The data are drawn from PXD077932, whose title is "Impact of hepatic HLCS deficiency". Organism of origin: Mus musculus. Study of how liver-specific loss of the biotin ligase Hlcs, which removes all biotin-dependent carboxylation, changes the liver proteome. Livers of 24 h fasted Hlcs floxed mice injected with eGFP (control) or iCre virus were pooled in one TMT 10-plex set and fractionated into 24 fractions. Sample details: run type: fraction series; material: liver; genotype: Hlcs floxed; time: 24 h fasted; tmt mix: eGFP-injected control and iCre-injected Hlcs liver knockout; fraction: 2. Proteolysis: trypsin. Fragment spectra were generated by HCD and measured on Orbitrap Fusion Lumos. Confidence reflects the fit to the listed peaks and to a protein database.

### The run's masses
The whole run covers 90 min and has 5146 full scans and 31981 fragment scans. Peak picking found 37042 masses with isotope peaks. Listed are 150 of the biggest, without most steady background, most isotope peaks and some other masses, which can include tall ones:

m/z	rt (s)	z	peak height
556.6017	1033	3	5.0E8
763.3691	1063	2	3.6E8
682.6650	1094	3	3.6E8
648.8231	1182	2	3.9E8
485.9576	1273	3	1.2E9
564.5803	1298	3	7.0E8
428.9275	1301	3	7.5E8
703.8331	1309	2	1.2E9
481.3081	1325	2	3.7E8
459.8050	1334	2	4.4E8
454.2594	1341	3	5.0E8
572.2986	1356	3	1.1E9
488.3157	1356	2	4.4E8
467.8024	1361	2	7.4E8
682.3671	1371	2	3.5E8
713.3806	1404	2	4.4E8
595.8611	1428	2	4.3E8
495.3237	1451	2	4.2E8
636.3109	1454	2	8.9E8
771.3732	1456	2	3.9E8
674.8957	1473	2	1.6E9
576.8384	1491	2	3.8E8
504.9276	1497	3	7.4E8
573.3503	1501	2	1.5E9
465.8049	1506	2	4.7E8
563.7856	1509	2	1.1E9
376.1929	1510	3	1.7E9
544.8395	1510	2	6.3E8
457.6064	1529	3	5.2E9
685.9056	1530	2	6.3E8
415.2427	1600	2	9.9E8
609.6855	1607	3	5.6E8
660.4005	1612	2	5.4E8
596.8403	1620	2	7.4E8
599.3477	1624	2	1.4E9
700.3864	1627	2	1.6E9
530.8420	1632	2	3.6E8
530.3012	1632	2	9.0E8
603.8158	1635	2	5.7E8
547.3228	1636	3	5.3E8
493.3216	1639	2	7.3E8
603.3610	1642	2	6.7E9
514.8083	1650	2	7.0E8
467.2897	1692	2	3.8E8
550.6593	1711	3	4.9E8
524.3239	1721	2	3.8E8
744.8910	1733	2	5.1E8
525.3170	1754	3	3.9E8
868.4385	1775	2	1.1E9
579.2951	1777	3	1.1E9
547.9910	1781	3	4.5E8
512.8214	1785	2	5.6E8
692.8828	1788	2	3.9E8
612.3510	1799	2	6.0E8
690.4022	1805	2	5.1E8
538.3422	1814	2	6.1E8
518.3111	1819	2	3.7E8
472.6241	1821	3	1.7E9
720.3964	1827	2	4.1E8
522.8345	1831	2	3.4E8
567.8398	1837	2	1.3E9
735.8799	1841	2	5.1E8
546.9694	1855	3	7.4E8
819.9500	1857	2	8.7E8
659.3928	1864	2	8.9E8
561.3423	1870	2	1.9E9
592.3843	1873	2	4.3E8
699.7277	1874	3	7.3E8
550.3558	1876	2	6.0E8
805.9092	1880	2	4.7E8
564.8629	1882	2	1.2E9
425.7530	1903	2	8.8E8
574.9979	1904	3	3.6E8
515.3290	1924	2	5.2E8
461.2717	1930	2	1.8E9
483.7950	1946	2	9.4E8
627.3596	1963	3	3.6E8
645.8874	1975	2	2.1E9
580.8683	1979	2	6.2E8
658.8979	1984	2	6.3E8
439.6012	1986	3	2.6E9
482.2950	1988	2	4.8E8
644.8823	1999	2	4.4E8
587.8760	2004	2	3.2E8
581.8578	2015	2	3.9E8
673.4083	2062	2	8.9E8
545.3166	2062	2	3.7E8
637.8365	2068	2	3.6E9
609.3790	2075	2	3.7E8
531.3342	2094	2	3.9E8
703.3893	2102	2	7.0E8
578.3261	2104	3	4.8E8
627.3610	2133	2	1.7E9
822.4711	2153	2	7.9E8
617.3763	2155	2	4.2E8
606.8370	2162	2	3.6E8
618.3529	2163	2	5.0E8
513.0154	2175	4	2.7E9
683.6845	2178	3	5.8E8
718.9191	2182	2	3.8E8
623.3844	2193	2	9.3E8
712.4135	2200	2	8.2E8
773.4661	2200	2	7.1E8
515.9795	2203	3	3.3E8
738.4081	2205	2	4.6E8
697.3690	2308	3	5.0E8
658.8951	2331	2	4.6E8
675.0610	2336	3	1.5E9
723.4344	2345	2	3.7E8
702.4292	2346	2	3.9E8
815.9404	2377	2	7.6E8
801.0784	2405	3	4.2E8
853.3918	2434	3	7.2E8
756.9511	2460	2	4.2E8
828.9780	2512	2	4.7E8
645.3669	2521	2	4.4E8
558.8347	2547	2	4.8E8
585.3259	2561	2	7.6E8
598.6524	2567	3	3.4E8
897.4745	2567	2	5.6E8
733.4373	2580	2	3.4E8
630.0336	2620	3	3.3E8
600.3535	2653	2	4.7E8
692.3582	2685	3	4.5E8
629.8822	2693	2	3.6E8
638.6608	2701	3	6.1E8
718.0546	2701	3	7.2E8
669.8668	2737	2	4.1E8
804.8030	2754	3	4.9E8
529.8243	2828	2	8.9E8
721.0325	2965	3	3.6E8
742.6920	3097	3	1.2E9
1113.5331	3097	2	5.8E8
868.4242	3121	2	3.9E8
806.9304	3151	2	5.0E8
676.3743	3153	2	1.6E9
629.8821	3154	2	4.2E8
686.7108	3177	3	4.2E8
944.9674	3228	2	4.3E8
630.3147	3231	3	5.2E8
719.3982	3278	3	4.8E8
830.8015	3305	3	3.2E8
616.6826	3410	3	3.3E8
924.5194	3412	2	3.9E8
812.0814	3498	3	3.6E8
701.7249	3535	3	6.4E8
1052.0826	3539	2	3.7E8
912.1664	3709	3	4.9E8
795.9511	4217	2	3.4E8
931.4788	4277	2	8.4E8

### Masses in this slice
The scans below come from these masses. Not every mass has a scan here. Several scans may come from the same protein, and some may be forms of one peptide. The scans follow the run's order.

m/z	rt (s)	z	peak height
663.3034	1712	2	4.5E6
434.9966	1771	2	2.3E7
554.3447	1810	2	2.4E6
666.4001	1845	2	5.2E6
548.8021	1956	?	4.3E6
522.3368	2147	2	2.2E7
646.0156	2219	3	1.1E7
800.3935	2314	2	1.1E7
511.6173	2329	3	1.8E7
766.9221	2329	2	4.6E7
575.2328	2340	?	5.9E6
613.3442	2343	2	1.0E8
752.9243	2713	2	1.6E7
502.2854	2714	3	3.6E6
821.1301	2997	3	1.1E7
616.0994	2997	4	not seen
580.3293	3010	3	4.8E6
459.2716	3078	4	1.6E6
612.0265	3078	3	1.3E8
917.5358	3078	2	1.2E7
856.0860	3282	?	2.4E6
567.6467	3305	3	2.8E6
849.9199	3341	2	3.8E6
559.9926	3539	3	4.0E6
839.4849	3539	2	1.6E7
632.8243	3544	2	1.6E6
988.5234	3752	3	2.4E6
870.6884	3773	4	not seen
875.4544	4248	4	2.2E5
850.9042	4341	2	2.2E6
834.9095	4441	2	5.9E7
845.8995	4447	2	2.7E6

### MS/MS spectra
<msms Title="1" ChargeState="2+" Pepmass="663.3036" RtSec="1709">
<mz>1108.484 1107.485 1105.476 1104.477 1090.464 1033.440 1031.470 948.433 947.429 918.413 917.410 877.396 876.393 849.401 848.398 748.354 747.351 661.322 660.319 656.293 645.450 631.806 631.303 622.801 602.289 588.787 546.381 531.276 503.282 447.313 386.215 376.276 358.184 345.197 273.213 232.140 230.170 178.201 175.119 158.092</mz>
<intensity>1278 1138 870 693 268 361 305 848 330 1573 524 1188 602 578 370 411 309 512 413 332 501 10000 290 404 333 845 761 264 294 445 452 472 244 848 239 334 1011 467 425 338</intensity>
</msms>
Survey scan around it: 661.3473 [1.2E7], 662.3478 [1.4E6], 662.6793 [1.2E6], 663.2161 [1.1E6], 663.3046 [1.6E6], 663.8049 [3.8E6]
Matches: {"[TMT6plex]-DWESEAM[Oxidation]GR": "90%"}
Protein: Cordon-bleu protein-like 1 (Cobll1, Q3UMF0)
What each peak is: y1-NH3 158.09, y1 175.12, cleaved tag 230.17, y2 232.14, b1 345.20, y4-CH4SO 386.22, a2 503.28, b2 531.28, y6-CH4SO 602.29, prec-CH4SO²⁺ 631.30, b3 660.32, b4 747.35, a5 848.40, b5 876.39, y8-CH4SO 917.41, b6 947.43

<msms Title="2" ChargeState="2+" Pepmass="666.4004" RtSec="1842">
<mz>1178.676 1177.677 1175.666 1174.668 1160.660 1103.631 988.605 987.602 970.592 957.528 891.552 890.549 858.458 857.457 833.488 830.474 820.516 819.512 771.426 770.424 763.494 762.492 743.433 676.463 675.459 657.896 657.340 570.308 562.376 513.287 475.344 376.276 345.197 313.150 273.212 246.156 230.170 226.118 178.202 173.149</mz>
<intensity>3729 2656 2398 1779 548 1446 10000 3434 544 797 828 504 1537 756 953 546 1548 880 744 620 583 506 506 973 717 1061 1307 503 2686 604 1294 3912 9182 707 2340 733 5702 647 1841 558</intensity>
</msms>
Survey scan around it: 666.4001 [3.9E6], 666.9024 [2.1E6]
Matches: {"[TMT6plex]-DPAGSISVK[TMT6plex]": "99%"}
Protein: Cordon-bleu protein-like 1 (Cobll1, Q3UMF0)
What each peak is: int PAG 226.12, cleaved tag 230.17, int PAGS 313.15, b1 345.20, y1 376.28, y2 475.34, b3 513.29, y3 562.38, b4 570.31, b5 657.34, y4 675.46, y5 762.49, b6 770.42, y6 819.51, b7 857.46, y7 890.55, y8 987.60

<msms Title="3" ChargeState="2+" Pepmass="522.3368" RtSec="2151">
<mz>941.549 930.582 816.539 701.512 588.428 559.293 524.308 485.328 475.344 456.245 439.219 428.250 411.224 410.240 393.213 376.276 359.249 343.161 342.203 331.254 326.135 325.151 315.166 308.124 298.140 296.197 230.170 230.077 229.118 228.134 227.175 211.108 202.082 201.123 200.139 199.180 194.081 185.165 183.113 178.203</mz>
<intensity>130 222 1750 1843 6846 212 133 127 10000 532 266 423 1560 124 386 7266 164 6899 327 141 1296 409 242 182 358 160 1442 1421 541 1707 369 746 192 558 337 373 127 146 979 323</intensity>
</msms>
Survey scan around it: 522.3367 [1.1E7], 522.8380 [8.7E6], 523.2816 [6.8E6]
Matches: {"LNDLLVK[TMT6plex]": "98%"}
Protein: Heat shock protein 75 kDa, mitochondrial (Trap1, Q9CQN1) (or a close relative)
What each peak is: int LL-CO 199.18, a2 200.14, int DL-CO 201.12, int ND-CO 202.08, b2-NH3 211.11, int LL 227.18, b2 228.13, int DL 229.12, int ND 230.08, cleaved tag 230.17, a3 315.17, b3-H2O 325.15, b3-NH3 326.14, int DLL 342.20, b3 343.16, y1-NH3 359.25, y1 376.28, a4 428.25, b4-NH3 439.22, b4 456.25, y2 475.34, y3 588.43, y4 701.51, y5 816.54, y6 930.58

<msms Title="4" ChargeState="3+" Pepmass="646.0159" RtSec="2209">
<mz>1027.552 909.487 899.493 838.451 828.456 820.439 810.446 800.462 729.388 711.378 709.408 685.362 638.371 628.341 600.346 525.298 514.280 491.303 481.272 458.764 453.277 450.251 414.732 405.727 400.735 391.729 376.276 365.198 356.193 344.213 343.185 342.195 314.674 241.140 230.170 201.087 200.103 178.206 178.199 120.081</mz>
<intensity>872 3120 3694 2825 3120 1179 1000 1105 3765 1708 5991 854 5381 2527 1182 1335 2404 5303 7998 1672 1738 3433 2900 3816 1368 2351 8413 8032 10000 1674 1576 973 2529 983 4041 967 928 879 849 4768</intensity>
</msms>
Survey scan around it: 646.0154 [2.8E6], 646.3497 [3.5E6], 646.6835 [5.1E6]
Matches: {"[TMT6plex]-NHFTVAQAEAFDK[TMT6plex]": "99%"}
Protein: Sulfotransferase 2A8 (Sult2a8, Q8BGL3) (or a close relative)
What each peak is: imm F 120.08, int AQ 200.10, int AE 201.09, cleaved tag 230.17, b2²⁺ 241.14, b3²⁺ 314.67, b1 344.21, b4-H2O²⁺ 356.19, b4²⁺ 365.20, y1 376.28, b5-H2O²⁺ 405.73, b5²⁺ 414.73, b6²⁺ 450.25, a2 453.28, b2 481.27, y2 491.30, b7²⁺ 514.28, a3 600.35, b3 628.34, y3 638.37, y4 709.41, b4-H2O 711.38, b4 729.39, a5 800.46, b5-H2O 810.45, y5-H2O 820.44, b5 828.46, y5 838.45, b6 899.49, y6 909.49, b7 1027.55

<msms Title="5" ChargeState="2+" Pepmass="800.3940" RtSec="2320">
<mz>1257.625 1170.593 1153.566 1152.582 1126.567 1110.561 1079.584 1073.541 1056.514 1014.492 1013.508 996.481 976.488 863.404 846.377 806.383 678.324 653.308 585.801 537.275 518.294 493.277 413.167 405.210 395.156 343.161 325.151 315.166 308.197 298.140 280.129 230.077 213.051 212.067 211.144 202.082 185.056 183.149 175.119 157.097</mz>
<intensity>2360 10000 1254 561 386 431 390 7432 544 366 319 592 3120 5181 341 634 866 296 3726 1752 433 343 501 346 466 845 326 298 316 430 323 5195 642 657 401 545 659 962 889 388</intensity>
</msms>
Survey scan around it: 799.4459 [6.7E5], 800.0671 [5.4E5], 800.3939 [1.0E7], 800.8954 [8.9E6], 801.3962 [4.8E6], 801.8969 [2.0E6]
Matches: {"DNLSPPLGQC[Carbamidomethyl]LTER": "99%"}
Protein: Prothrombin (F2, P19221)
What each peak is: y1 175.12, int PL-CO 183.15, a2 202.08, int PL 211.14, b2-H2O 212.07, b2-NH3 213.05, b2 230.08, int PPL 308.20, a3 315.17, b3-H2O 325.15, b3 343.16, y3 405.21, b4-NH3 413.17, int PPLGQ 493.28, y4 518.29, y9²⁺ 537.28, y10²⁺ 585.80, int PPLGQC[Carbamidomethyl] 653.31, y5 678.32, y6 806.38, y7-NH3 846.38, y7 863.40, y8 976.49, y9-NH3 1056.51, y9 1073.54, y10-H2O 1152.58, y10-NH3 1153.57, y10 1170.59, y11 1257.63

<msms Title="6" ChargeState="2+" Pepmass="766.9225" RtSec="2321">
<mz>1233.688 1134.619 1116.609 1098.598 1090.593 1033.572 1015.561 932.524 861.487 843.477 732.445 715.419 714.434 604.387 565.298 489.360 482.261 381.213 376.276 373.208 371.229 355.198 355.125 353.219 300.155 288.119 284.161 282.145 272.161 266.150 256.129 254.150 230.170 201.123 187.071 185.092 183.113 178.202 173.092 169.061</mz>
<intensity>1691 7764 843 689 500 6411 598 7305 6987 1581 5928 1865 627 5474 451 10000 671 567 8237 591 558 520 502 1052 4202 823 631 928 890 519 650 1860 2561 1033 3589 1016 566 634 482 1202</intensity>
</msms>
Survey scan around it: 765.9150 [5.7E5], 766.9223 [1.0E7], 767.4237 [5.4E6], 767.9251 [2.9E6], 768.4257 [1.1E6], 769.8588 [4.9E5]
Matches: {"EGIVTTAEQDIK[TMT6plex]": "99%"}
Protein: Heat shock protein 75 kDa, mitochondrial (Trap1, Q9CQN1)
What each peak is: b2-H2O 169.06, int TA 173.09, int VT-H2O 183.11, b2 187.07, int VT 201.12, cleaved tag 230.17, a3 272.16, b3-H2O 282.15, b3 300.16, int GIVT 371.23, int VTTA 373.21, y1 376.28, b4-H2O 381.21, b5-H2O 482.26, y2 489.36, y3 604.39, y4-H2O 714.43, y4-NH3 715.42, y4 732.45, y5-H2O 843.48, y5 861.49, y6 932.52, y7-H2O 1015.56, y7 1033.57, y8-H2O 1116.61, y8 1134.62, y9 1233.69

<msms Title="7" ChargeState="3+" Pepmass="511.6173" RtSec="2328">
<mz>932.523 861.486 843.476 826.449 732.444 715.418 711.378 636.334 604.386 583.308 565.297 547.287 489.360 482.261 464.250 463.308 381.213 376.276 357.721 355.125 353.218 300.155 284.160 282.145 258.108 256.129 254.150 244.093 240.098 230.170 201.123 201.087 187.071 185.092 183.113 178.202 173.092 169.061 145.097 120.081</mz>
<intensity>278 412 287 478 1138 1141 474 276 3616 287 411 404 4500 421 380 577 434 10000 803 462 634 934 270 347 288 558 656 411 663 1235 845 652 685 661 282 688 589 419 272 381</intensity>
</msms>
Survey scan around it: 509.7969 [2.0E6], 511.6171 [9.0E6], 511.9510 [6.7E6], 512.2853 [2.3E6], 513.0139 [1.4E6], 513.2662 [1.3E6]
The same neutral mass as scan 6, in a different charge state and at about the same time. Shared peaks include scan 6's b2, b3, y1, y2, y3, y4, y5 and y6.
Matches: {"EGIVTTAEQDIK[TMT6plex]": "99%"}
Protein: Heat shock protein 75 kDa, mitochondrial (Trap1, Q9CQN1)
What each peak is: int TA-CO 145.10, b2-H2O 169.06, int TA 173.09, int VT-H2O 183.11, b2 187.07, int AE 201.09, int VT 201.12, cleaved tag 230.17, int EQ-H2O 240.10, int QD 244.09, int EQ 258.11, b3-H2O 282.15, b3 300.16, y4-H2O²⁺ 357.72, y1 376.28, b4-H2O 381.21, b5-H2O 482.26, y2 489.36, b6-H2O 583.31, y3 604.39, y4-NH3 715.42, y4 732.44, y5-H2O 843.48, y5 861.49, y6 932.52

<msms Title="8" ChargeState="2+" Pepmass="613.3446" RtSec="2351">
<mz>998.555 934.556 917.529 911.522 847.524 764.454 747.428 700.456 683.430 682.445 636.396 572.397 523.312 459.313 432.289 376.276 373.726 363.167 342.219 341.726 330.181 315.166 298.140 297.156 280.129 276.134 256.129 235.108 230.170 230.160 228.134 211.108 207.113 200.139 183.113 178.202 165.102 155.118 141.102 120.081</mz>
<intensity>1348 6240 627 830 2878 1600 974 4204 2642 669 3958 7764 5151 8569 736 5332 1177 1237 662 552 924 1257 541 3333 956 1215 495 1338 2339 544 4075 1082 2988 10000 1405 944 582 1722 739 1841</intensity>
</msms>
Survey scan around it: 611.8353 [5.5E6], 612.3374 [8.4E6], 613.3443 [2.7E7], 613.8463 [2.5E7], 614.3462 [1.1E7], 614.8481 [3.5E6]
Matches: {"NISFQIM[Oxidation]K[TMT6plex]": "99%"}
Protein: Sulfotransferase 2A8 (Sult2a8, Q8BGL3)
What each peak is: imm F 120.08, a2 200.14, int SF-CO 207.11, b2-NH3 211.11, b2 228.13, cleaved tag 230.17, int SF 235.11, int FQ 276.13, b3-H2O 297.16, b3-NH3 298.14, b3 315.17, int SFQ 363.17, y1 376.28, y2-CH4SO 459.31, y2 523.31, y3-CH4SO 572.40, y3 636.40, y4-CH4SO 700.46, y4-NH3 747.43, y4 764.45, y5-CH4SO 847.52, y5 911.52, y6-CH4SO 934.56, y6 998.56

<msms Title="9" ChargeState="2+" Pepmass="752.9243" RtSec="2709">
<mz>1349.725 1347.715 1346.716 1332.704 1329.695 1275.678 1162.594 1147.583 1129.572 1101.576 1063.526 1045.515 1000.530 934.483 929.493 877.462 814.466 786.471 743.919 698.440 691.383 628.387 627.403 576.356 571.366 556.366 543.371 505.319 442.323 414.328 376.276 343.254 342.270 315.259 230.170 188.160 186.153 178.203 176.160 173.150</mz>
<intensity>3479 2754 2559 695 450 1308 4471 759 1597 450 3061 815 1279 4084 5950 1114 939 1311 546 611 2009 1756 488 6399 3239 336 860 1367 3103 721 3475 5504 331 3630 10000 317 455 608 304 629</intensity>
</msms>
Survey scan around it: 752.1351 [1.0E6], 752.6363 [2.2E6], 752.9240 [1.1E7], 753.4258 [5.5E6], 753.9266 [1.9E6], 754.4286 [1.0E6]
Matches: {"[TMT6plex]-IVEGWDAEK[TMT6plex]": "99%"}
Protein: Prothrombin (F2, P19221)
What each peak is: cleaved tag 230.17, a1 315.26, b1 343.25, y1 376.28, a2 414.33, b2 442.32, y2 505.32, a3 543.37, b3 571.37, y3 576.36, b4 628.39, y4 691.38, prec-H2O²⁺ 743.92, a5 786.47, b5 814.47, y5 877.46, b6 929.49, y6 934.48, b7 1000.53, y7-H2O 1045.52, y7 1063.53, a8 1101.58, b8 1129.57, y8 1162.59

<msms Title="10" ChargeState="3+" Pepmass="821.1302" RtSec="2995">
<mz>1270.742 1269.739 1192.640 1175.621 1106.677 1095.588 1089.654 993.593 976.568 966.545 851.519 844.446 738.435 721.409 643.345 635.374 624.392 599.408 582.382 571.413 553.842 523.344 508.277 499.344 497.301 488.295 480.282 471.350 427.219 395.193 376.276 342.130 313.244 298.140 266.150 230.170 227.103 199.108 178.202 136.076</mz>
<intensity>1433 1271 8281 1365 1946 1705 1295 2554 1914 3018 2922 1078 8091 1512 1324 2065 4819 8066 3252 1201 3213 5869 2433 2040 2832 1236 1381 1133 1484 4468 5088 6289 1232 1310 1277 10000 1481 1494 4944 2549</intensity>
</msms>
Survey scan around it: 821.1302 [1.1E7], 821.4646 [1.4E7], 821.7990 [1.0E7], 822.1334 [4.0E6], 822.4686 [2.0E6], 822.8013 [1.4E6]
Matches: {"QLK[TMT6plex]PPAELYPEDINTFK[TMT6plex]": "99%"}
Protein: MICOS complex subunit Mic60 (Immt, Q8CAQ8)
What each peak is: imm Y 136.08, int PE-CO 199.11, int PE 227.10, cleaved tag 230.17, int PPA 266.15, int PAE 298.14, int PED 342.13, y1 376.28, int PPAE 395.19, int LK[TMT6plex] 471.35, b7-H2O²⁺ 488.30, b7²⁺ 497.30, int PPAEL 508.28, y2 523.34, b8²⁺ 553.84, a3 571.41, b3-NH3 582.38, b3 599.41, y3 624.39, b9²⁺ 635.37, y4-NH3 721.41, y4 738.44, y5 851.52, y6 966.55, b7-NH3 976.57, b7 993.59, b8-NH3 1089.65, y7 1095.59, b8 1106.68, y8-NH3 1175.62, y8 1192.64, b9 1269.74, b9 M+1 1270.74

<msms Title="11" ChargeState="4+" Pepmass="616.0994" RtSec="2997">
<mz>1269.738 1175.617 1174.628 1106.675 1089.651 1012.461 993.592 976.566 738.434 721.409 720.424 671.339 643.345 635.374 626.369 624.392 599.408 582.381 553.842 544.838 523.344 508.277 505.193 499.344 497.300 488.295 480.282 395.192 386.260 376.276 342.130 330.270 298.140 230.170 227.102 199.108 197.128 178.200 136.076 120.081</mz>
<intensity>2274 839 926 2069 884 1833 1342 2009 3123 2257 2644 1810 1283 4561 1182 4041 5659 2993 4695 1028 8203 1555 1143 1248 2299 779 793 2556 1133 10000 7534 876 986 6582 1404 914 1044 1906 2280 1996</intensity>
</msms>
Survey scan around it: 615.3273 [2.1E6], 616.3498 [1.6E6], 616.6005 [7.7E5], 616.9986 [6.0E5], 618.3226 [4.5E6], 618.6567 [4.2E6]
Same neutral mass as scan 10, in a different charge state and at about the same time. Shared peaks include scan 10's b8, b8²⁺, b9, b9²⁺, y1, y2, y3 and y4.
Matches: {"QLK[TMT6plex]PPAELYPEDINTFK[TMT6plex]": "99%"}
Protein: MICOS complex subunit Mic60 (Immt, Q8CAQ8)
What each peak is: imm F 120.08, imm Y 136.08, int PE-CO 199.11, int PE 227.10, cleaved tag 230.17, int PAE 298.14, int PED 342.13, y1 376.28, int PPAE 395.19, b7-H2O²⁺ 488.30, b7²⁺ 497.30, int YPED 505.19, int PPAEL 508.28, y2 523.34, b8-H2O²⁺ 544.84, b8²⁺ 553.84, b3-NH3 582.38, b3 599.41, y3 624.39, b9-H2O²⁺ 626.37, b9²⁺ 635.37, int PPAELY 671.34, y4-H2O 720.42, y4-NH3 721.41, y4 738.43, b7-NH3 976.57, b7 993.59, b8-NH3 1089.65, b8 1106.68, y8-H2O 1174.63, y8-NH3 1175.62, b9 1269.74

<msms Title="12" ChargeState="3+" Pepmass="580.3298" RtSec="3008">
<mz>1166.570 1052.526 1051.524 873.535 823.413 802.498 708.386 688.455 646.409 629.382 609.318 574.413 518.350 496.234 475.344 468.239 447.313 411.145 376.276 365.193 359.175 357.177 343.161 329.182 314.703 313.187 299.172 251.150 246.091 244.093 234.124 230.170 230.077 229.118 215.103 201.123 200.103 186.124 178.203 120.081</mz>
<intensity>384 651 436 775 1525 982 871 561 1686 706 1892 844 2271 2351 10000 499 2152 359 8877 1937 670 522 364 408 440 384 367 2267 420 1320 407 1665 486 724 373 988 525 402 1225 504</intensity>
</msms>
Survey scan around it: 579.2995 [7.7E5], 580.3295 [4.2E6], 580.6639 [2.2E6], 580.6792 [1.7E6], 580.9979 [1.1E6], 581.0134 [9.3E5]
Matches: {"LHNMIVDLDNVVK[TMT6plex]": "99%"}
Protein: MICOS complex subunit Mic60 (Immt, Q8CAQ8)
What each peak is: int DL-CO 201.12, int VD 215.10, int DL 229.12, int DN 230.08, cleaved tag 230.17, int NM 246.09, b2 251.15, int NVV 313.19, int LDN 343.16, int NMI 359.18, b3 365.19, y1 376.28, a4 468.24, y2 475.34, b4 496.23, y3 574.41, b5 609.32, y4 688.46, b6 708.39, b7 823.41, b9 1051.52

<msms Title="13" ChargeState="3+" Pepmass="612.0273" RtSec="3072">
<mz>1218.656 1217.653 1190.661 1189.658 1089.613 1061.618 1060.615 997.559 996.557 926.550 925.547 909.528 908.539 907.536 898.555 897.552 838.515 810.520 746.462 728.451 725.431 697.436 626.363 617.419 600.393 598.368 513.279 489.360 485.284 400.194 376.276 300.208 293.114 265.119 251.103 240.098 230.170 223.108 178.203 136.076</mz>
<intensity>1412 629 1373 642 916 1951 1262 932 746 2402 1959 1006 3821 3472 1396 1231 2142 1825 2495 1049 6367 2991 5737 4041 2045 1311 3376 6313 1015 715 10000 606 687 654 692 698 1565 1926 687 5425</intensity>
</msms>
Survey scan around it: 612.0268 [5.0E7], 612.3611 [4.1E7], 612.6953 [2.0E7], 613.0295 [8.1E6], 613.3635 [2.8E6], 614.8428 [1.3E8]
Matches: {"RENILVLSYEQLK[TMT6plex]": "99%"}
Protein: Sulfotransferase 2A8 (Sult2a8, Q8BGL3)
What each peak is: imm Y 136.08, int SY-CO 223.11, cleaved tag 230.17, int SY 251.10, int YE-CO 265.12, int YE 293.11, y1 376.28, b3 400.19, a4 485.28, y2 489.36, b4 513.28, a5 598.37, y3-NH3 600.39, y3 617.42, b5 626.36, a6 697.44, b6 725.43, y4-H2O 728.45, y4 746.46, a7 810.52, b7 838.52, a8 897.55, a8 M+1 898.56, b8-H2O 907.54, b8-H2O M+1 908.54, y5 909.53, b8 925.55, y6 996.56, y6 M+1 997.56, a10 1189.66, b10 1217.65

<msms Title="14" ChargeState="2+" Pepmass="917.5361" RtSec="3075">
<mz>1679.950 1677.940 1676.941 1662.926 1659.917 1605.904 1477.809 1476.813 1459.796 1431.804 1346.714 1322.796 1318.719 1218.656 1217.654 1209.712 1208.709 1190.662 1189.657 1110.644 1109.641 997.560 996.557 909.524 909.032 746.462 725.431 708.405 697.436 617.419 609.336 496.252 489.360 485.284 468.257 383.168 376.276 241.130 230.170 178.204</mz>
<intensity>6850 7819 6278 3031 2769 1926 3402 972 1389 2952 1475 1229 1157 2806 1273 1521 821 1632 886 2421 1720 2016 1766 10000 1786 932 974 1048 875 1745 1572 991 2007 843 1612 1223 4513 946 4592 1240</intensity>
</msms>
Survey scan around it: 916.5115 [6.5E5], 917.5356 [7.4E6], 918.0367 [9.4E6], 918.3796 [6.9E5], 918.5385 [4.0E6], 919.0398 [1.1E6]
Same neutral mass as scan 13, at another charge and at about the same time. Shared peaks include that scan's b6, b10, y1, y2, y3, y4, y5 and y6.
Matches: {"RENILVLSYEQLK[TMT6plex]": "99%"}
Protein: Sulfotransferase 2A8 (Sult2a8, Q8BGL3)
What each peak is: cleaved tag 230.17, y1 376.28, b3-NH3 383.17, y2 489.36, b4-NH3 496.25, b10²⁺ 609.34, y3 617.42, a6 697.44, b6-NH3 708.41, b6 725.43, y4 746.46, y5 909.52, y6 996.56, y6 M+1 997.56, y7 1109.64, a10 1189.66, y8 1208.71, b10 1217.65

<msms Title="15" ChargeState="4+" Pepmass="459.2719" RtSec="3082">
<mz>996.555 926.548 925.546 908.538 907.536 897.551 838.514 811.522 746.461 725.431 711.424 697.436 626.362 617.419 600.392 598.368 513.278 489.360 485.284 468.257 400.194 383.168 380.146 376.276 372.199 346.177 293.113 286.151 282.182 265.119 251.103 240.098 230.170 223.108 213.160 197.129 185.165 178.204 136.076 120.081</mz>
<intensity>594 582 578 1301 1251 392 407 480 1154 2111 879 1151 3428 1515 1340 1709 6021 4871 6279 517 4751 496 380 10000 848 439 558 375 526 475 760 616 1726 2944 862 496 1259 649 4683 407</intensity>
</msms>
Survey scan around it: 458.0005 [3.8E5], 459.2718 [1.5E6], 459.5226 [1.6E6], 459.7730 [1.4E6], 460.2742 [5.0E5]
Same neutral mass as scan 14, in a different charge state and at about the same time. The peaks in common include that scan's b6, y1, y2, y3, y4 and y6.
Matches: {"RENILVLSYEQLK[TMT6plex]": "99%"}
Protein: Sulfotransferase 2A8 (Sult2a8, Q8BGL3)
What each peak is: imm Y 136.08, int LV-CO 185.17, int LV 213.16, int SY-CO 223.11, cleaved tag 230.17, int SY 251.10, int YE-CO 265.12, b2 286.15, int YE 293.11, a3 372.20, y1 376.28, int SYE 380.15, b3-NH3 383.17, b3 400.19, a4 485.28, y2 489.36, b4 513.28, a5 598.37, y3-NH3 600.39, y3 617.42, b5 626.36, a6 697.44, b6 725.43, y4 746.46, b7 838.51, a8 897.55, b8-H2O 907.54, b8-H2O M+1 908.54, b8 925.55, b8 M+1 926.55, y6 996.56

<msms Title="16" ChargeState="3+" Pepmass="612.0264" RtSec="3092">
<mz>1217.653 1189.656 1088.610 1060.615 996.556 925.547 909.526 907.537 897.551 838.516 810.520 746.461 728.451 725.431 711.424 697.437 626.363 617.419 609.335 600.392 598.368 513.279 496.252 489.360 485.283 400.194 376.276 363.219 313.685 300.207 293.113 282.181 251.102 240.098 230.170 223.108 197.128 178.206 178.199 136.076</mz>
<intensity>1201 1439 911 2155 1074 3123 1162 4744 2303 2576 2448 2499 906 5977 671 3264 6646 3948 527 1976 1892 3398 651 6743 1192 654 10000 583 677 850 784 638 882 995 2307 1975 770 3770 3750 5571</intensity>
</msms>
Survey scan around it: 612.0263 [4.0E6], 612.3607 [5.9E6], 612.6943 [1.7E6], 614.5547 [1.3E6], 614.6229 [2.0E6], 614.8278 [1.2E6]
The same neutral mass as scan 14, at another charge and at about the same time. Shared peaks include that scan's b10, b10²⁺, y1, y2, y3, y4, y5 and y6.
Matches: {"RENILVLSYEQLK[TMT6plex]": "99%"}
Protein: Sulfotransferase 2A8 (Sult2a8, Q8BGL3)
What each peak is: imm Y 136.08, int SY-CO 223.11, cleaved tag 230.17, int SY 251.10, int YE 293.11, b5²⁺ 313.69, b6²⁺ 363.22, y1 376.28, b3 400.19, a4 485.28, y2 489.36, b4-NH3 496.25, b4 513.28, a5 598.37, y3-NH3 600.39, b10²⁺ 609.34, y3 617.42, b5 626.36, a6 697.44, b6 725.43, y4-H2O 728.45, y4 746.46, a7 810.52, b7 838.52, a8 897.55, b8-H2O 907.54, y5 909.53, b8 925.55, y6 996.56, a9 1060.62, b9 1088.61, a10 1189.66, b10 1217.65

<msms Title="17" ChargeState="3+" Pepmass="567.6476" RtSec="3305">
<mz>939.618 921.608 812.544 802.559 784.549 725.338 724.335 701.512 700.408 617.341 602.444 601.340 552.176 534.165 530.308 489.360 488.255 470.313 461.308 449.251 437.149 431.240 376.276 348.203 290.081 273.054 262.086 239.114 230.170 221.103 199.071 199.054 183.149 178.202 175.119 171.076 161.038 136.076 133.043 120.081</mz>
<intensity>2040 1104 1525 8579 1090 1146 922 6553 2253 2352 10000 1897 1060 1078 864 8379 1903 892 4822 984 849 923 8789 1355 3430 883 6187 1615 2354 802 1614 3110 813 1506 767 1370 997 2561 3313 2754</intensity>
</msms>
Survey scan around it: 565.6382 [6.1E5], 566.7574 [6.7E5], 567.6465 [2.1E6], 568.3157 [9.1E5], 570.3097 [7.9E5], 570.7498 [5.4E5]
Matches: {"C[Carbamidomethyl]EFDPLHTVLLK[TMT6plex]": "99%"}
Protein: Cordon-bleu protein-like 1 (Cobll1, Q3UMF0)
What each peak is: imm F 120.08, a1 133.04, int HT-H2O 221.10, cleaved tag 230.17, int HT 239.11, a2 262.09, b2 290.08, int PLH 348.20, y1 376.28, b3 437.15, int PLHT 449.25, y6-H2O²⁺ 461.31, y6²⁺ 470.31, y2 489.36, b4-H2O 534.17, b4 552.18, y3 602.44, y4 701.51, y5-H2O 784.55, y5 802.56, y6-H2O 921.61, y6 939.62

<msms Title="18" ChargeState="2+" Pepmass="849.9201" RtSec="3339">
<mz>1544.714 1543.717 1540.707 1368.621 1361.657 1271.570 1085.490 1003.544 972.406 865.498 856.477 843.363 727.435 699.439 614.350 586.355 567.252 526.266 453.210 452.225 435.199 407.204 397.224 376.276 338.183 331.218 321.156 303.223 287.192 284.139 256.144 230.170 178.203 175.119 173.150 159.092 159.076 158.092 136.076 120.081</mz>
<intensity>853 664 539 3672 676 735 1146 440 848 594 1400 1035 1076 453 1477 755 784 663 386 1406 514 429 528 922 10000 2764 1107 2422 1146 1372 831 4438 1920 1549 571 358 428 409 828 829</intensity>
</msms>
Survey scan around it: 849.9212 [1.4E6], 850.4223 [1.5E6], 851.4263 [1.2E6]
Matches: {"[TMT6plex]-TPWIEFEN[Deamidated]NYR": "60%", "[TMT6plex]-TPWIEFENN[Deamidated]YR": "35%"}
The site of the modification is ambiguous.
Protein: Sulfotransferase 2A8 (Sult2a8, Q8BGL3)
What each peak is, assuming the first: imm F 120.08, imm Y 136.08, y1-NH3 158.09, imm W 159.09, y1 175.12, cleaved tag 230.17, int PW-CO 256.14, int PW 284.14, a1 303.22, y2-NH3 321.16, b1 331.22, y2 338.18, int PWI 397.22, y3-NH3 435.20, y3 452.23, int PWIE 526.27, y4 567.25, a3 586.36, b3 614.35, a4 699.44, b4 727.44, y6 843.36, b5 856.48, y7 972.41, b6 1003.54, y8 1085.49, y9 1271.57, b9 1361.66, y10 1368.62

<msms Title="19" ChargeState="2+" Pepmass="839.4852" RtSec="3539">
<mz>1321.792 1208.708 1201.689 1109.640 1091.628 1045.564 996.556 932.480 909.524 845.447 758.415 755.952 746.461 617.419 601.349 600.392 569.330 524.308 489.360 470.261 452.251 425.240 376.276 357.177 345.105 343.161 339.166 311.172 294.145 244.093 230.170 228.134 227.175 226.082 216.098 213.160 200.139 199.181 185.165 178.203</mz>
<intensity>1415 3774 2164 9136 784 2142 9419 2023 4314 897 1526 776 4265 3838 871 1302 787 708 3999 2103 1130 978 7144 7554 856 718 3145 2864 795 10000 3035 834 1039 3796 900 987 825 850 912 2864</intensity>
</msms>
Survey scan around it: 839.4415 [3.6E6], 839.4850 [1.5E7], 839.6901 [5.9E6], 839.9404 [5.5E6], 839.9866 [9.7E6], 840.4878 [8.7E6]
Relative to scan 16, the neutral mass is about 156.10 Da lighter. Recurring here: scan 16's y1, y2, y3, y4, y5 and y6. Moved by the same mass: scan 16's b3 to 244.09 (b2 here), b4 to 357.18 (b3 here), b5 to 470.26 (b4 here), b6 to 569.33 (b5 here).
Matches: {"ENILVLSYEQLK[TMT6plex]": "99%"}
Protein: Sulfotransferase 2A8 (Sult2a8, Q8BGL3)
What each peak is: int LV-CO 185.17, int IL-CO 199.18, int NI-CO 200.14, int LV 213.16, a2 216.10, b2-H2O 226.08, int IL 227.18, int NI 228.13, cleaved tag 230.17, b2 244.09, b3-H2O 339.17, b3 357.18, y1 376.28, b4-H2O 452.25, b4 470.26, y2 489.36, b5 569.33, y3-NH3 600.39, y3 617.42, y4 746.46, y5 909.52, y6 996.56, y7-H2O 1091.63, y7 1109.64, y8 1208.71, y9 1321.79

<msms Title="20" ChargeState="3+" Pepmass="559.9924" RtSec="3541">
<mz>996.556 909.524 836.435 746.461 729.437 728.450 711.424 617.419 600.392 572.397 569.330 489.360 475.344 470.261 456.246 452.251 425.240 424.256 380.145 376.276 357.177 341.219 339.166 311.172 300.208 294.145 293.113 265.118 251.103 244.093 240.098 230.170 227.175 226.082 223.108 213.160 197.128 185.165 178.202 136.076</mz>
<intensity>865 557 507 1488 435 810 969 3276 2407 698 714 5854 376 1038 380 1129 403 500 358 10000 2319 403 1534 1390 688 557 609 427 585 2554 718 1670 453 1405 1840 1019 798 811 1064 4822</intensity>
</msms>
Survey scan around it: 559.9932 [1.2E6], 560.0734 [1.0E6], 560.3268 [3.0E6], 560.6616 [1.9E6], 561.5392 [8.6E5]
The same neutral mass as scan 19, in a different charge state and at about the same time. The peaks in common include that scan's b4, b5, y1, y2, y3, y4, y5 and y6.
Matches: {"ENILVLSYEQLK[TMT6plex]": "99%"}
Protein: Sulfotransferase 2A8 (Sult2a8, Q8BGL3)
What each peak is: imm Y 136.08, int LV-CO 185.17, int LV 213.16, int SY-CO 223.11, b2-H2O 226.08, int IL 227.18, cleaved tag 230.17, b2 244.09, int SY 251.10, int YE-CO 265.12, int YE 293.11, b3-H2O 339.17, int NIL 341.22, b3 357.18, y1 376.28, int SYE 380.15, b4-H2O 452.25, b4 470.26, y2 489.36, b5 569.33, y3-NH3 600.39, y3 617.42, y4-H2O 728.45, y4-NH3 729.44, y4 746.46, y5 909.52, y6 996.56

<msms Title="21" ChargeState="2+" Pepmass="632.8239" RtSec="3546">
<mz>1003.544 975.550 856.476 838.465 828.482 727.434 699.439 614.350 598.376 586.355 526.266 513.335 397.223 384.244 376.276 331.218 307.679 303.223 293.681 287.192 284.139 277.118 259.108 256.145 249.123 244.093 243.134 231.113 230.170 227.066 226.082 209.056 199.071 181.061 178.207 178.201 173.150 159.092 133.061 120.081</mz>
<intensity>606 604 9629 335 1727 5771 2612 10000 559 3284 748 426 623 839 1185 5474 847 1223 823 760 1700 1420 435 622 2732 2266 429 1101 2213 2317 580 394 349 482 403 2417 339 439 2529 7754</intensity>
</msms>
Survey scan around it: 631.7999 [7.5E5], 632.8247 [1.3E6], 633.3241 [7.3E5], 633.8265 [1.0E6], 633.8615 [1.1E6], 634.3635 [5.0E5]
Matches: {"[TMT6plex]-TPWIEFEN": "99%"}
Protein: Sulfotransferase 2A8 (Sult2a8, Q8BGL3)
What each peak is: imm F 120.08, y1 133.06, imm W 159.09, cleaved tag 230.17, int IE 243.13, y2-H2O 244.09, int EF-CO 249.12, int PW-CO 256.15, int EF-H2O 259.11, int EF 277.12, int PW 284.14, a1 303.22, b1 331.22, int PWI 397.22, int PWIE 526.27, a3 586.36, b3 614.35, a4 699.44, b4 727.43, a5 828.48, b5-H2O 838.47, b5 856.48, a6 975.55, b6 1003.54

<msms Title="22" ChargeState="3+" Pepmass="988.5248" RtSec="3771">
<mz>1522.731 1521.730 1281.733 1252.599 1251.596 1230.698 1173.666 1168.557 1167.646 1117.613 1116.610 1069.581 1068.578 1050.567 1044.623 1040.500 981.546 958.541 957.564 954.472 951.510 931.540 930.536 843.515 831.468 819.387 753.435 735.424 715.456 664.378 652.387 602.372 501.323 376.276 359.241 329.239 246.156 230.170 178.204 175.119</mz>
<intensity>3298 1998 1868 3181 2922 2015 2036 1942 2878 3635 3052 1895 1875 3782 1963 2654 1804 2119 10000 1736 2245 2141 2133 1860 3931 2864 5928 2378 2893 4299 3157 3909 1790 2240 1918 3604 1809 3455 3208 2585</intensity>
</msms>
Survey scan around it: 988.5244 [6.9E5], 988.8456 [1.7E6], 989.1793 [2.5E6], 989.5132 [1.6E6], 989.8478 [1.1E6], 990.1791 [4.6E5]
Matches: {"[TMT6plex]-GTITIQDTGIGM[Oxidation]TQEELVSNLGTIAR": "90%"}
Protein: Heat shock protein 75 kDa, mitochondrial (Trap1, Q9CQN1)
What each peak is: y1 175.12, cleaved tag 230.17, y2 246.16, y3 359.24, b3 501.32, b4 602.37, b5 715.46, y8 831.47, b6 843.52, y9 930.54, y9 M+1 931.54, b7 958.54, b9 1116.61, b9 M+1 1117.61
Likely interfering peptide: [TMT6plex]-VPPETIDSVIVGNVM[Oxidation]QSSSDAAYLAR (3+), giving b4 652.39, y6 664.38, b5 753.44, b7 981.55, y10 1040.50, b8 1068.58, b9 1167.65, y11 1168.56

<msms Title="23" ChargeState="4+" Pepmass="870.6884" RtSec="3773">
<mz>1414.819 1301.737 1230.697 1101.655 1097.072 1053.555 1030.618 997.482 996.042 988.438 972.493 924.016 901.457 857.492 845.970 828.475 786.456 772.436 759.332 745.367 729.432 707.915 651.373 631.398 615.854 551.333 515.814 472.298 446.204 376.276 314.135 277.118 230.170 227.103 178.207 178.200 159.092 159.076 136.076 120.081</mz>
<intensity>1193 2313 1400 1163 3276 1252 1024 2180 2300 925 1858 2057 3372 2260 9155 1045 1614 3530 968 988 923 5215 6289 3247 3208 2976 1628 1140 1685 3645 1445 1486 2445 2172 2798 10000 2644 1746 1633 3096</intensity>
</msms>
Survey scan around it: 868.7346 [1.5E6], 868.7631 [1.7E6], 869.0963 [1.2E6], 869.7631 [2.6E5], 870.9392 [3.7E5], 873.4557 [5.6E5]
Matches: {"SAAPESPGYQWLSDGSGVFEIAEASGVRPGTK[TMT6plex]": "99%"}
Protein: Heat shock protein 75 kDa, mitochondrial (Trap1, Q9CQN1)
What each peak is: imm F 120.08, imm Y 136.08, b2 159.08, imm W 159.09, int PE 227.10, cleaved tag 230.17, int FE 277.12, int PES 314.14, y1 376.28, int PGYQ 446.20, y7²⁺ 472.30, y8²⁺ 515.81, y9²⁺ 551.33, y10²⁺ 615.85, y4 631.40, y11²⁺ 651.37, y12²⁺ 707.92, int PGYQWL 745.37, y13²⁺ 772.44, y14²⁺ 845.97, y16²⁺ 924.02, b10 988.44, y18²⁺ 996.04, y8 1030.62, y19²⁺ 1053.56, y20²⁺ 1097.07, y9 1101.66, y10 1230.70, y11 1301.74, y12 1414.82

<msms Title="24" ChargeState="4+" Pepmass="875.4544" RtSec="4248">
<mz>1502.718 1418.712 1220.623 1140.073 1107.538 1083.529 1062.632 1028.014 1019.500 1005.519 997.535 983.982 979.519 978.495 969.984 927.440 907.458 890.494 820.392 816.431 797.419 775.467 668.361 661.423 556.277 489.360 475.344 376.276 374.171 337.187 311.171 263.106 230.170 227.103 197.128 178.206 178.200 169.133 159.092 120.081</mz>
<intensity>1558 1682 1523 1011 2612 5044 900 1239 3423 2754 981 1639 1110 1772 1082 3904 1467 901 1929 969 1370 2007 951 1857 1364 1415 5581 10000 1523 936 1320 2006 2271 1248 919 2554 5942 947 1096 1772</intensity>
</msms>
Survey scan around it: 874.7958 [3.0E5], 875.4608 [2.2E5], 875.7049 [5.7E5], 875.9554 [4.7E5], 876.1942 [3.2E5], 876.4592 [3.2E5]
Matches: {"QLSLPEFISLPVGTVENQQGQDIDDNWVK[TMT6plex]": "90%"}
Protein: 45 kDa calcium-binding protein (Sdf4, Q61112)
What each peak is: imm F 120.08, imm W 159.09, cleaved tag 230.17, b3-H2O 311.17, int PEF 374.17, y1 376.28, y2 475.34, y3 661.42, b6 668.36, y4 775.47, b7-H2O 797.42, y5 890.49, b9-H2O 997.54, y6 1005.52, y10 1418.71

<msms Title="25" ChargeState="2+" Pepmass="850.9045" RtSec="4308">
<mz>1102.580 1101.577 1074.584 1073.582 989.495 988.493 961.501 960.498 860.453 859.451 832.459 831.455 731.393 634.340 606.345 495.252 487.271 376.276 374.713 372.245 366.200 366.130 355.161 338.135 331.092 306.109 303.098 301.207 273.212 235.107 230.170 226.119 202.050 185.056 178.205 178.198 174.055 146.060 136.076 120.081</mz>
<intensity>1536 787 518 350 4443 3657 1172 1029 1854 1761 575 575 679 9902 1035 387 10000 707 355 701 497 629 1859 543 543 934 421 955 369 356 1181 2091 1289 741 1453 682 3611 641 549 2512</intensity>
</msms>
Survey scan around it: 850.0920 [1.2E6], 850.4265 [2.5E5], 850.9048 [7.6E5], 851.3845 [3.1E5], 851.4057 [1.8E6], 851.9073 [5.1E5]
Matches: {"[TMT6plex]-AADFPQELFSW[Dioxidation]E": "90%"}
Protein: Sulfotransferase 2A8 (Sult2a8, Q8BGL3)
What each peak is: imm F 120.08, int PQ 226.12, cleaved tag 230.17, int FS 235.11, a1 273.21, b1 301.21, int SW[Dioxidation] 306.11, int PQE 355.16, y2 366.13, b2 372.25, b3 487.27, a4 606.35, b4 634.34, b5 731.39, a6 831.46, a6 M+1 832.46, b6 859.45, b6 M+1 860.45, a7 960.50, a7 M+1 961.50, b7 988.49, b7 M+1 989.50, a8 1073.58, b8 1101.58

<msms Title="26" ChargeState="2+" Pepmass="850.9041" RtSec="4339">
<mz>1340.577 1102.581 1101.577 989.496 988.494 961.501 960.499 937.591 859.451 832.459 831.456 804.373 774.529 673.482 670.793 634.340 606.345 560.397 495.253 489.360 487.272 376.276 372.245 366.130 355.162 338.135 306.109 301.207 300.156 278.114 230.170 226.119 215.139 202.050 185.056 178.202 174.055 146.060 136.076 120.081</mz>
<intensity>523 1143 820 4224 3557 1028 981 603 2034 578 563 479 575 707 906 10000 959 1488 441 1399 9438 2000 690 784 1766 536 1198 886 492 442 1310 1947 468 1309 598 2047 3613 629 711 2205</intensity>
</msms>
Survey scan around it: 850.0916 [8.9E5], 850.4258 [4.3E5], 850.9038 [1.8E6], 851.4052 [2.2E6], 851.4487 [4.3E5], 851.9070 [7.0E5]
Same precursor as scan 25. Recurring here: that scan's b1, b2, b3, b4, b6, b7, b8 and y2.
Matches: {"[TMT6plex]-AADFPQELFSW[Dioxidation]E": "90%"}
Protein: Sulfotransferase 2A8 (Sult2a8, Q8BGL3)
What each peak is: imm F 120.08, int PQ 226.12, cleaved tag 230.17, int SW[Dioxidation]-CO 278.11, b1 301.21, int SW[Dioxidation] 306.11, int PQE 355.16, y2 366.13, b2 372.25, b3 487.27, a4 606.35, b4 634.34, a6 831.46, a6 M+1 832.46, b6 859.45, a7 960.50, a7 M+1 961.50, b7 988.49, b7 M+1 989.50, b8 1101.58

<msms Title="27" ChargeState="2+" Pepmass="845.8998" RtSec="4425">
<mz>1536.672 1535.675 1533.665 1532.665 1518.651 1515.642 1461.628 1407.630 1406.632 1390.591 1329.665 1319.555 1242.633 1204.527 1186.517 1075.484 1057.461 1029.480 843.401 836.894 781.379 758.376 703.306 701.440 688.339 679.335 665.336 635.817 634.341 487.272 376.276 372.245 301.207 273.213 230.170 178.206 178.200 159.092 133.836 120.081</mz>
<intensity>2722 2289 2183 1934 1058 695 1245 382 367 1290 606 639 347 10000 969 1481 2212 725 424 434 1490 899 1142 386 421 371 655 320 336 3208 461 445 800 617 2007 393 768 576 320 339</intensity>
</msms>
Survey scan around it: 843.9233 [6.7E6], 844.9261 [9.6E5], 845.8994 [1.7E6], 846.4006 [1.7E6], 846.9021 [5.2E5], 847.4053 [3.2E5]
Matches: {"[TMT6plex]-AADFPQELFSWE and a sodium ion in place of a proton (+21.982 Da), position not fixed by the fragments": "40%", "anything else": "60%"}
Protein: Sulfotransferase 2A8 (Sult2a8, Q8BGL3), if the peptide is right
What each peak is: imm F 120.08, imm W 159.09, cleaved tag 230.17, a1 273.21, b1 301.21, b2 372.25, b3 487.27, b4 634.34, prec-H2O²⁺ 836.89, y8 1057.46, y9-H2O 1186.52, y9 1204.53, y10 1319.56, y11 1390.59

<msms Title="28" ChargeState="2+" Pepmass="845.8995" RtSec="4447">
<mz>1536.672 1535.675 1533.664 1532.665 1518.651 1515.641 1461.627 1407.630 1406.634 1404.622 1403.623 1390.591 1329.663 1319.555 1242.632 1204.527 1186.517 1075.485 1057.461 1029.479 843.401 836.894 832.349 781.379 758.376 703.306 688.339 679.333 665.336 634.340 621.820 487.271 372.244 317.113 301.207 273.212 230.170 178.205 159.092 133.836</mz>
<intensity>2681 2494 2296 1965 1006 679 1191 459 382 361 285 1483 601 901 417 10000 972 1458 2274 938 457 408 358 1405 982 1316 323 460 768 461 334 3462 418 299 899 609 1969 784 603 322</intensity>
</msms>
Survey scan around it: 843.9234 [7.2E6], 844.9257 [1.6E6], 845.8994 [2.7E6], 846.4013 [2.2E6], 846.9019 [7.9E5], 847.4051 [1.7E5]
Matches: {"[TMT6plex]-AADFPQELFSWE with a sodium ion in place of a proton (+21.982 Da) (unlocalised)": "40%", "anything else": "60%"}
Protein: Sulfotransferase 2A8 (Sult2a8, Q8BGL3), if the peptide is right
What each peak is: imm W 159.09, cleaved tag 230.17, a1 273.21, b1 301.21, b2 372.24, b3 487.27, b4 634.34, y6 832.35, prec-H2O²⁺ 836.89, y8 1057.46, y9-H2O 1186.52, y9 1204.53, y10 1319.56, y11 1390.59

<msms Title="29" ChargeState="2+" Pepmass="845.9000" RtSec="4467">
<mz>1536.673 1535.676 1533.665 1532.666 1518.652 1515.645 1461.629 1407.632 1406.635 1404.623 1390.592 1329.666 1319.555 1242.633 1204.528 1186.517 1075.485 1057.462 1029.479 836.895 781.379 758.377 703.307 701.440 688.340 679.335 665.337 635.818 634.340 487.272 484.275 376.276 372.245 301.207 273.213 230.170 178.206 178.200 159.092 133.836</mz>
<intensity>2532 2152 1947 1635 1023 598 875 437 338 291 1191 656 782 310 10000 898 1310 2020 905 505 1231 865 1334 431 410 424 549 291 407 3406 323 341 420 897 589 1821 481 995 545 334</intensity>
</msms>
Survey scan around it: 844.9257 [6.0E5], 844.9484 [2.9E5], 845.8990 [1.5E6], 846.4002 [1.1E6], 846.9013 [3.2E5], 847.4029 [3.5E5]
Matches: {"[TMT6plex]-AADFPQELFSWE, carrying a sodium ion in place of a proton (+21.982 Da) at an undetermined site": "35%", "anything else": "65%"}
Protein: Sulfotransferase 2A8 (Sult2a8, Q8BGL3), if the peptide is right
What each peak is: imm W 159.09, cleaved tag 230.17, a1 273.21, b1 301.21, b2 372.25, b3 487.27, b4 634.34, y5 703.31, prec-H2O²⁺ 836.90, y8 1057.46, y9-H2O 1186.52, y9 1204.53, y10 1319.56, y11 1390.59

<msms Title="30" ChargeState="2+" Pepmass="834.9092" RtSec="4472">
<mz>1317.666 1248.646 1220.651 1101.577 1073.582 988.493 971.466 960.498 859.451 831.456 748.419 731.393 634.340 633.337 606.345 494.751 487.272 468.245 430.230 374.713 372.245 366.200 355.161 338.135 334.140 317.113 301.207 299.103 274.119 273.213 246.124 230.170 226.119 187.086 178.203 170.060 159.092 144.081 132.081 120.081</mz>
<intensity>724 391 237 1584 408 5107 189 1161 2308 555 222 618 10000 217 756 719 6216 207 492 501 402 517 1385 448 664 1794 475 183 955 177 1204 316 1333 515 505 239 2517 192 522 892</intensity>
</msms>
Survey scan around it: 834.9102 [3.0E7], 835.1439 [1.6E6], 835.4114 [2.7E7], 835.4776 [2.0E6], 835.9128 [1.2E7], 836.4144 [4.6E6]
Relative to scan 26, this peptide measures about 31.99 Da lighter. Shared peaks include that scan's b1, b2, b3, b4, b6, b7 and b8. Shifted by that mass: that scan's y2 to 334.14.
Matches: {"[TMT6plex]-AADFPQELFSWE": "99%"}
Protein: Sulfotransferase 2A8 (Sult2a8, Q8BGL3)
What each peak is: imm F 120.08, imm W 159.09, int PQ 226.12, cleaved tag 230.17, int SW-CO 246.12, a1 273.21, int SW 274.12, b1 301.21, y2 334.14, int PQE 355.16, b2 372.25, int PQEL 468.25, b3 487.27, a4 606.35, b4 634.34, b5 731.39, a6 831.46, b6 859.45, a7 960.50, b7-NH3 971.47, b7 988.49, a8 1073.58, b8 1101.58, a9 1220.65, b9 1248.65, b10-H2O 1317.67

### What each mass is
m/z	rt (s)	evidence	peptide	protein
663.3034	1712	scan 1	[TMT6plex]-DWESEAM[Oxidation]GR	Cobll1
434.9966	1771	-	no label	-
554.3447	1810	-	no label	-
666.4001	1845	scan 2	[TMT6plex]-DPAGSISVK[TMT6plex]	Cobll1
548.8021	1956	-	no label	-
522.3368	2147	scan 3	LNDLLVK[TMT6plex]	Trap1 (or a close relative)
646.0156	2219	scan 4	[TMT6plex]-NHFTVAQAEAFDK[TMT6plex]	Sult2a8 (or a close relative)
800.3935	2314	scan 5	DNLSPPLGQC[Carbamidomethyl]LTER	F2
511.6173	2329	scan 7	EGIVTTAEQDIK[TMT6plex]	Trap1
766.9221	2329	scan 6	EGIVTTAEQDIK[TMT6plex]	Trap1
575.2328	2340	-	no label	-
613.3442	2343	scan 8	NISFQIM[Oxidation]K[TMT6plex]	Sult2a8
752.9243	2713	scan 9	[TMT6plex]-IVEGWDAEK[TMT6plex]	F2
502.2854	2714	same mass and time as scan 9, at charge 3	[TMT6plex]-IVEGWDAEK[TMT6plex]	F2
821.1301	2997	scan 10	QLK[TMT6plex]PPAELYPEDINTFK[TMT6plex]	Immt
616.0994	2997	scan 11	QLK[TMT6plex]PPAELYPEDINTFK[TMT6plex]	Immt
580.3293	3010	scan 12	LHNMIVDLDNVVK[TMT6plex]	Immt
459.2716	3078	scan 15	RENILVLSYEQLK[TMT6plex]	Sult2a8
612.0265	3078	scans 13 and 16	RENILVLSYEQLK[TMT6plex]	Sult2a8
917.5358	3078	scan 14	RENILVLSYEQLK[TMT6plex]	Sult2a8
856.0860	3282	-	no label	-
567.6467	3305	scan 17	C[Carbamidomethyl]EFDPLHTVLLK[TMT6plex]	Cobll1
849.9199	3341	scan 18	[TMT6plex]-TPWIEFEN[Deamidated]NYR (site uncertain)	Sult2a8
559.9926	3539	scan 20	ENILVLSYEQLK[TMT6plex]	Sult2a8
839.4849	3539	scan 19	ENILVLSYEQLK[TMT6plex]	Sult2a8
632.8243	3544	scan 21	[TMT6plex]-TPWIEFEN	Sult2a8
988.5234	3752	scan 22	[TMT6plex]-GTITIQDTGIGM[Oxidation]TQEELVSNLGTIAR	Trap1
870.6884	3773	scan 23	SAAPESPGYQWLSDGSGVFEIAEASGVRPGTK[TMT6plex]	Trap1
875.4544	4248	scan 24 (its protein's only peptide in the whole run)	QLSLPEFISLPVGTVENQQGQDIDDNWVK[TMT6plex]	Sdf4 (rests on one peptide)
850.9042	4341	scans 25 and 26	[TMT6plex]-AADFPQELFSW[Dioxidation]E	Sult2a8
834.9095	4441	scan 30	[TMT6plex]-AADFPQELFSWE	Sult2a8
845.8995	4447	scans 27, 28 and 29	[TMT6plex]-AADFPQELFSWE + a sodium ion in place of a proton (+21.982 Da) (site open) (only a guess)	Sult2a8, if the peptide is right

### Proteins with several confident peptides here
- Scans 1, 2 and 17: 3 peptides of Cordon-bleu protein-like 1 (Cobll1, Q3UMF0). These scans cover residues 224-235, 512-520 and 830-838 of its 1273 residues.
- Scans 3, 6, 7, 22 and 23: 4 peptides of Heat shock protein 75 kDa, mitochondrial (Trap1, Q9CQN1). These scans cover residues 154-179, 223-254, 452-463 and 695-701 of its 706 residues. 1 of the peptides could also come from a close relative.
- Scans 4, 8, 13, 14, 15, 16, 18, 19, 20, 21, 25, 26 and 30: 7 peptides of Sulfotransferase 2A8 (Sult2a8, Q8BGL3). These scans cover residues 75-85, 176-188, 217-224, 253-265 and 271-282 of its 282 residues. 1 of the peptides could also come from a close relative. Scans 27, 28 and 29 may belong here too.
- Scans 5 and 9: 2 peptides of Prothrombin (F2, P19221). These scans cover residues 206-219 and 361-369 of its 618 residues.
- Scans 10, 11 and 12: 2 peptides of MICOS complex subunit Mic60 (Immt, Q8CAQ8). These scans cover residues 330-342 and 672-688 of its 757 residues.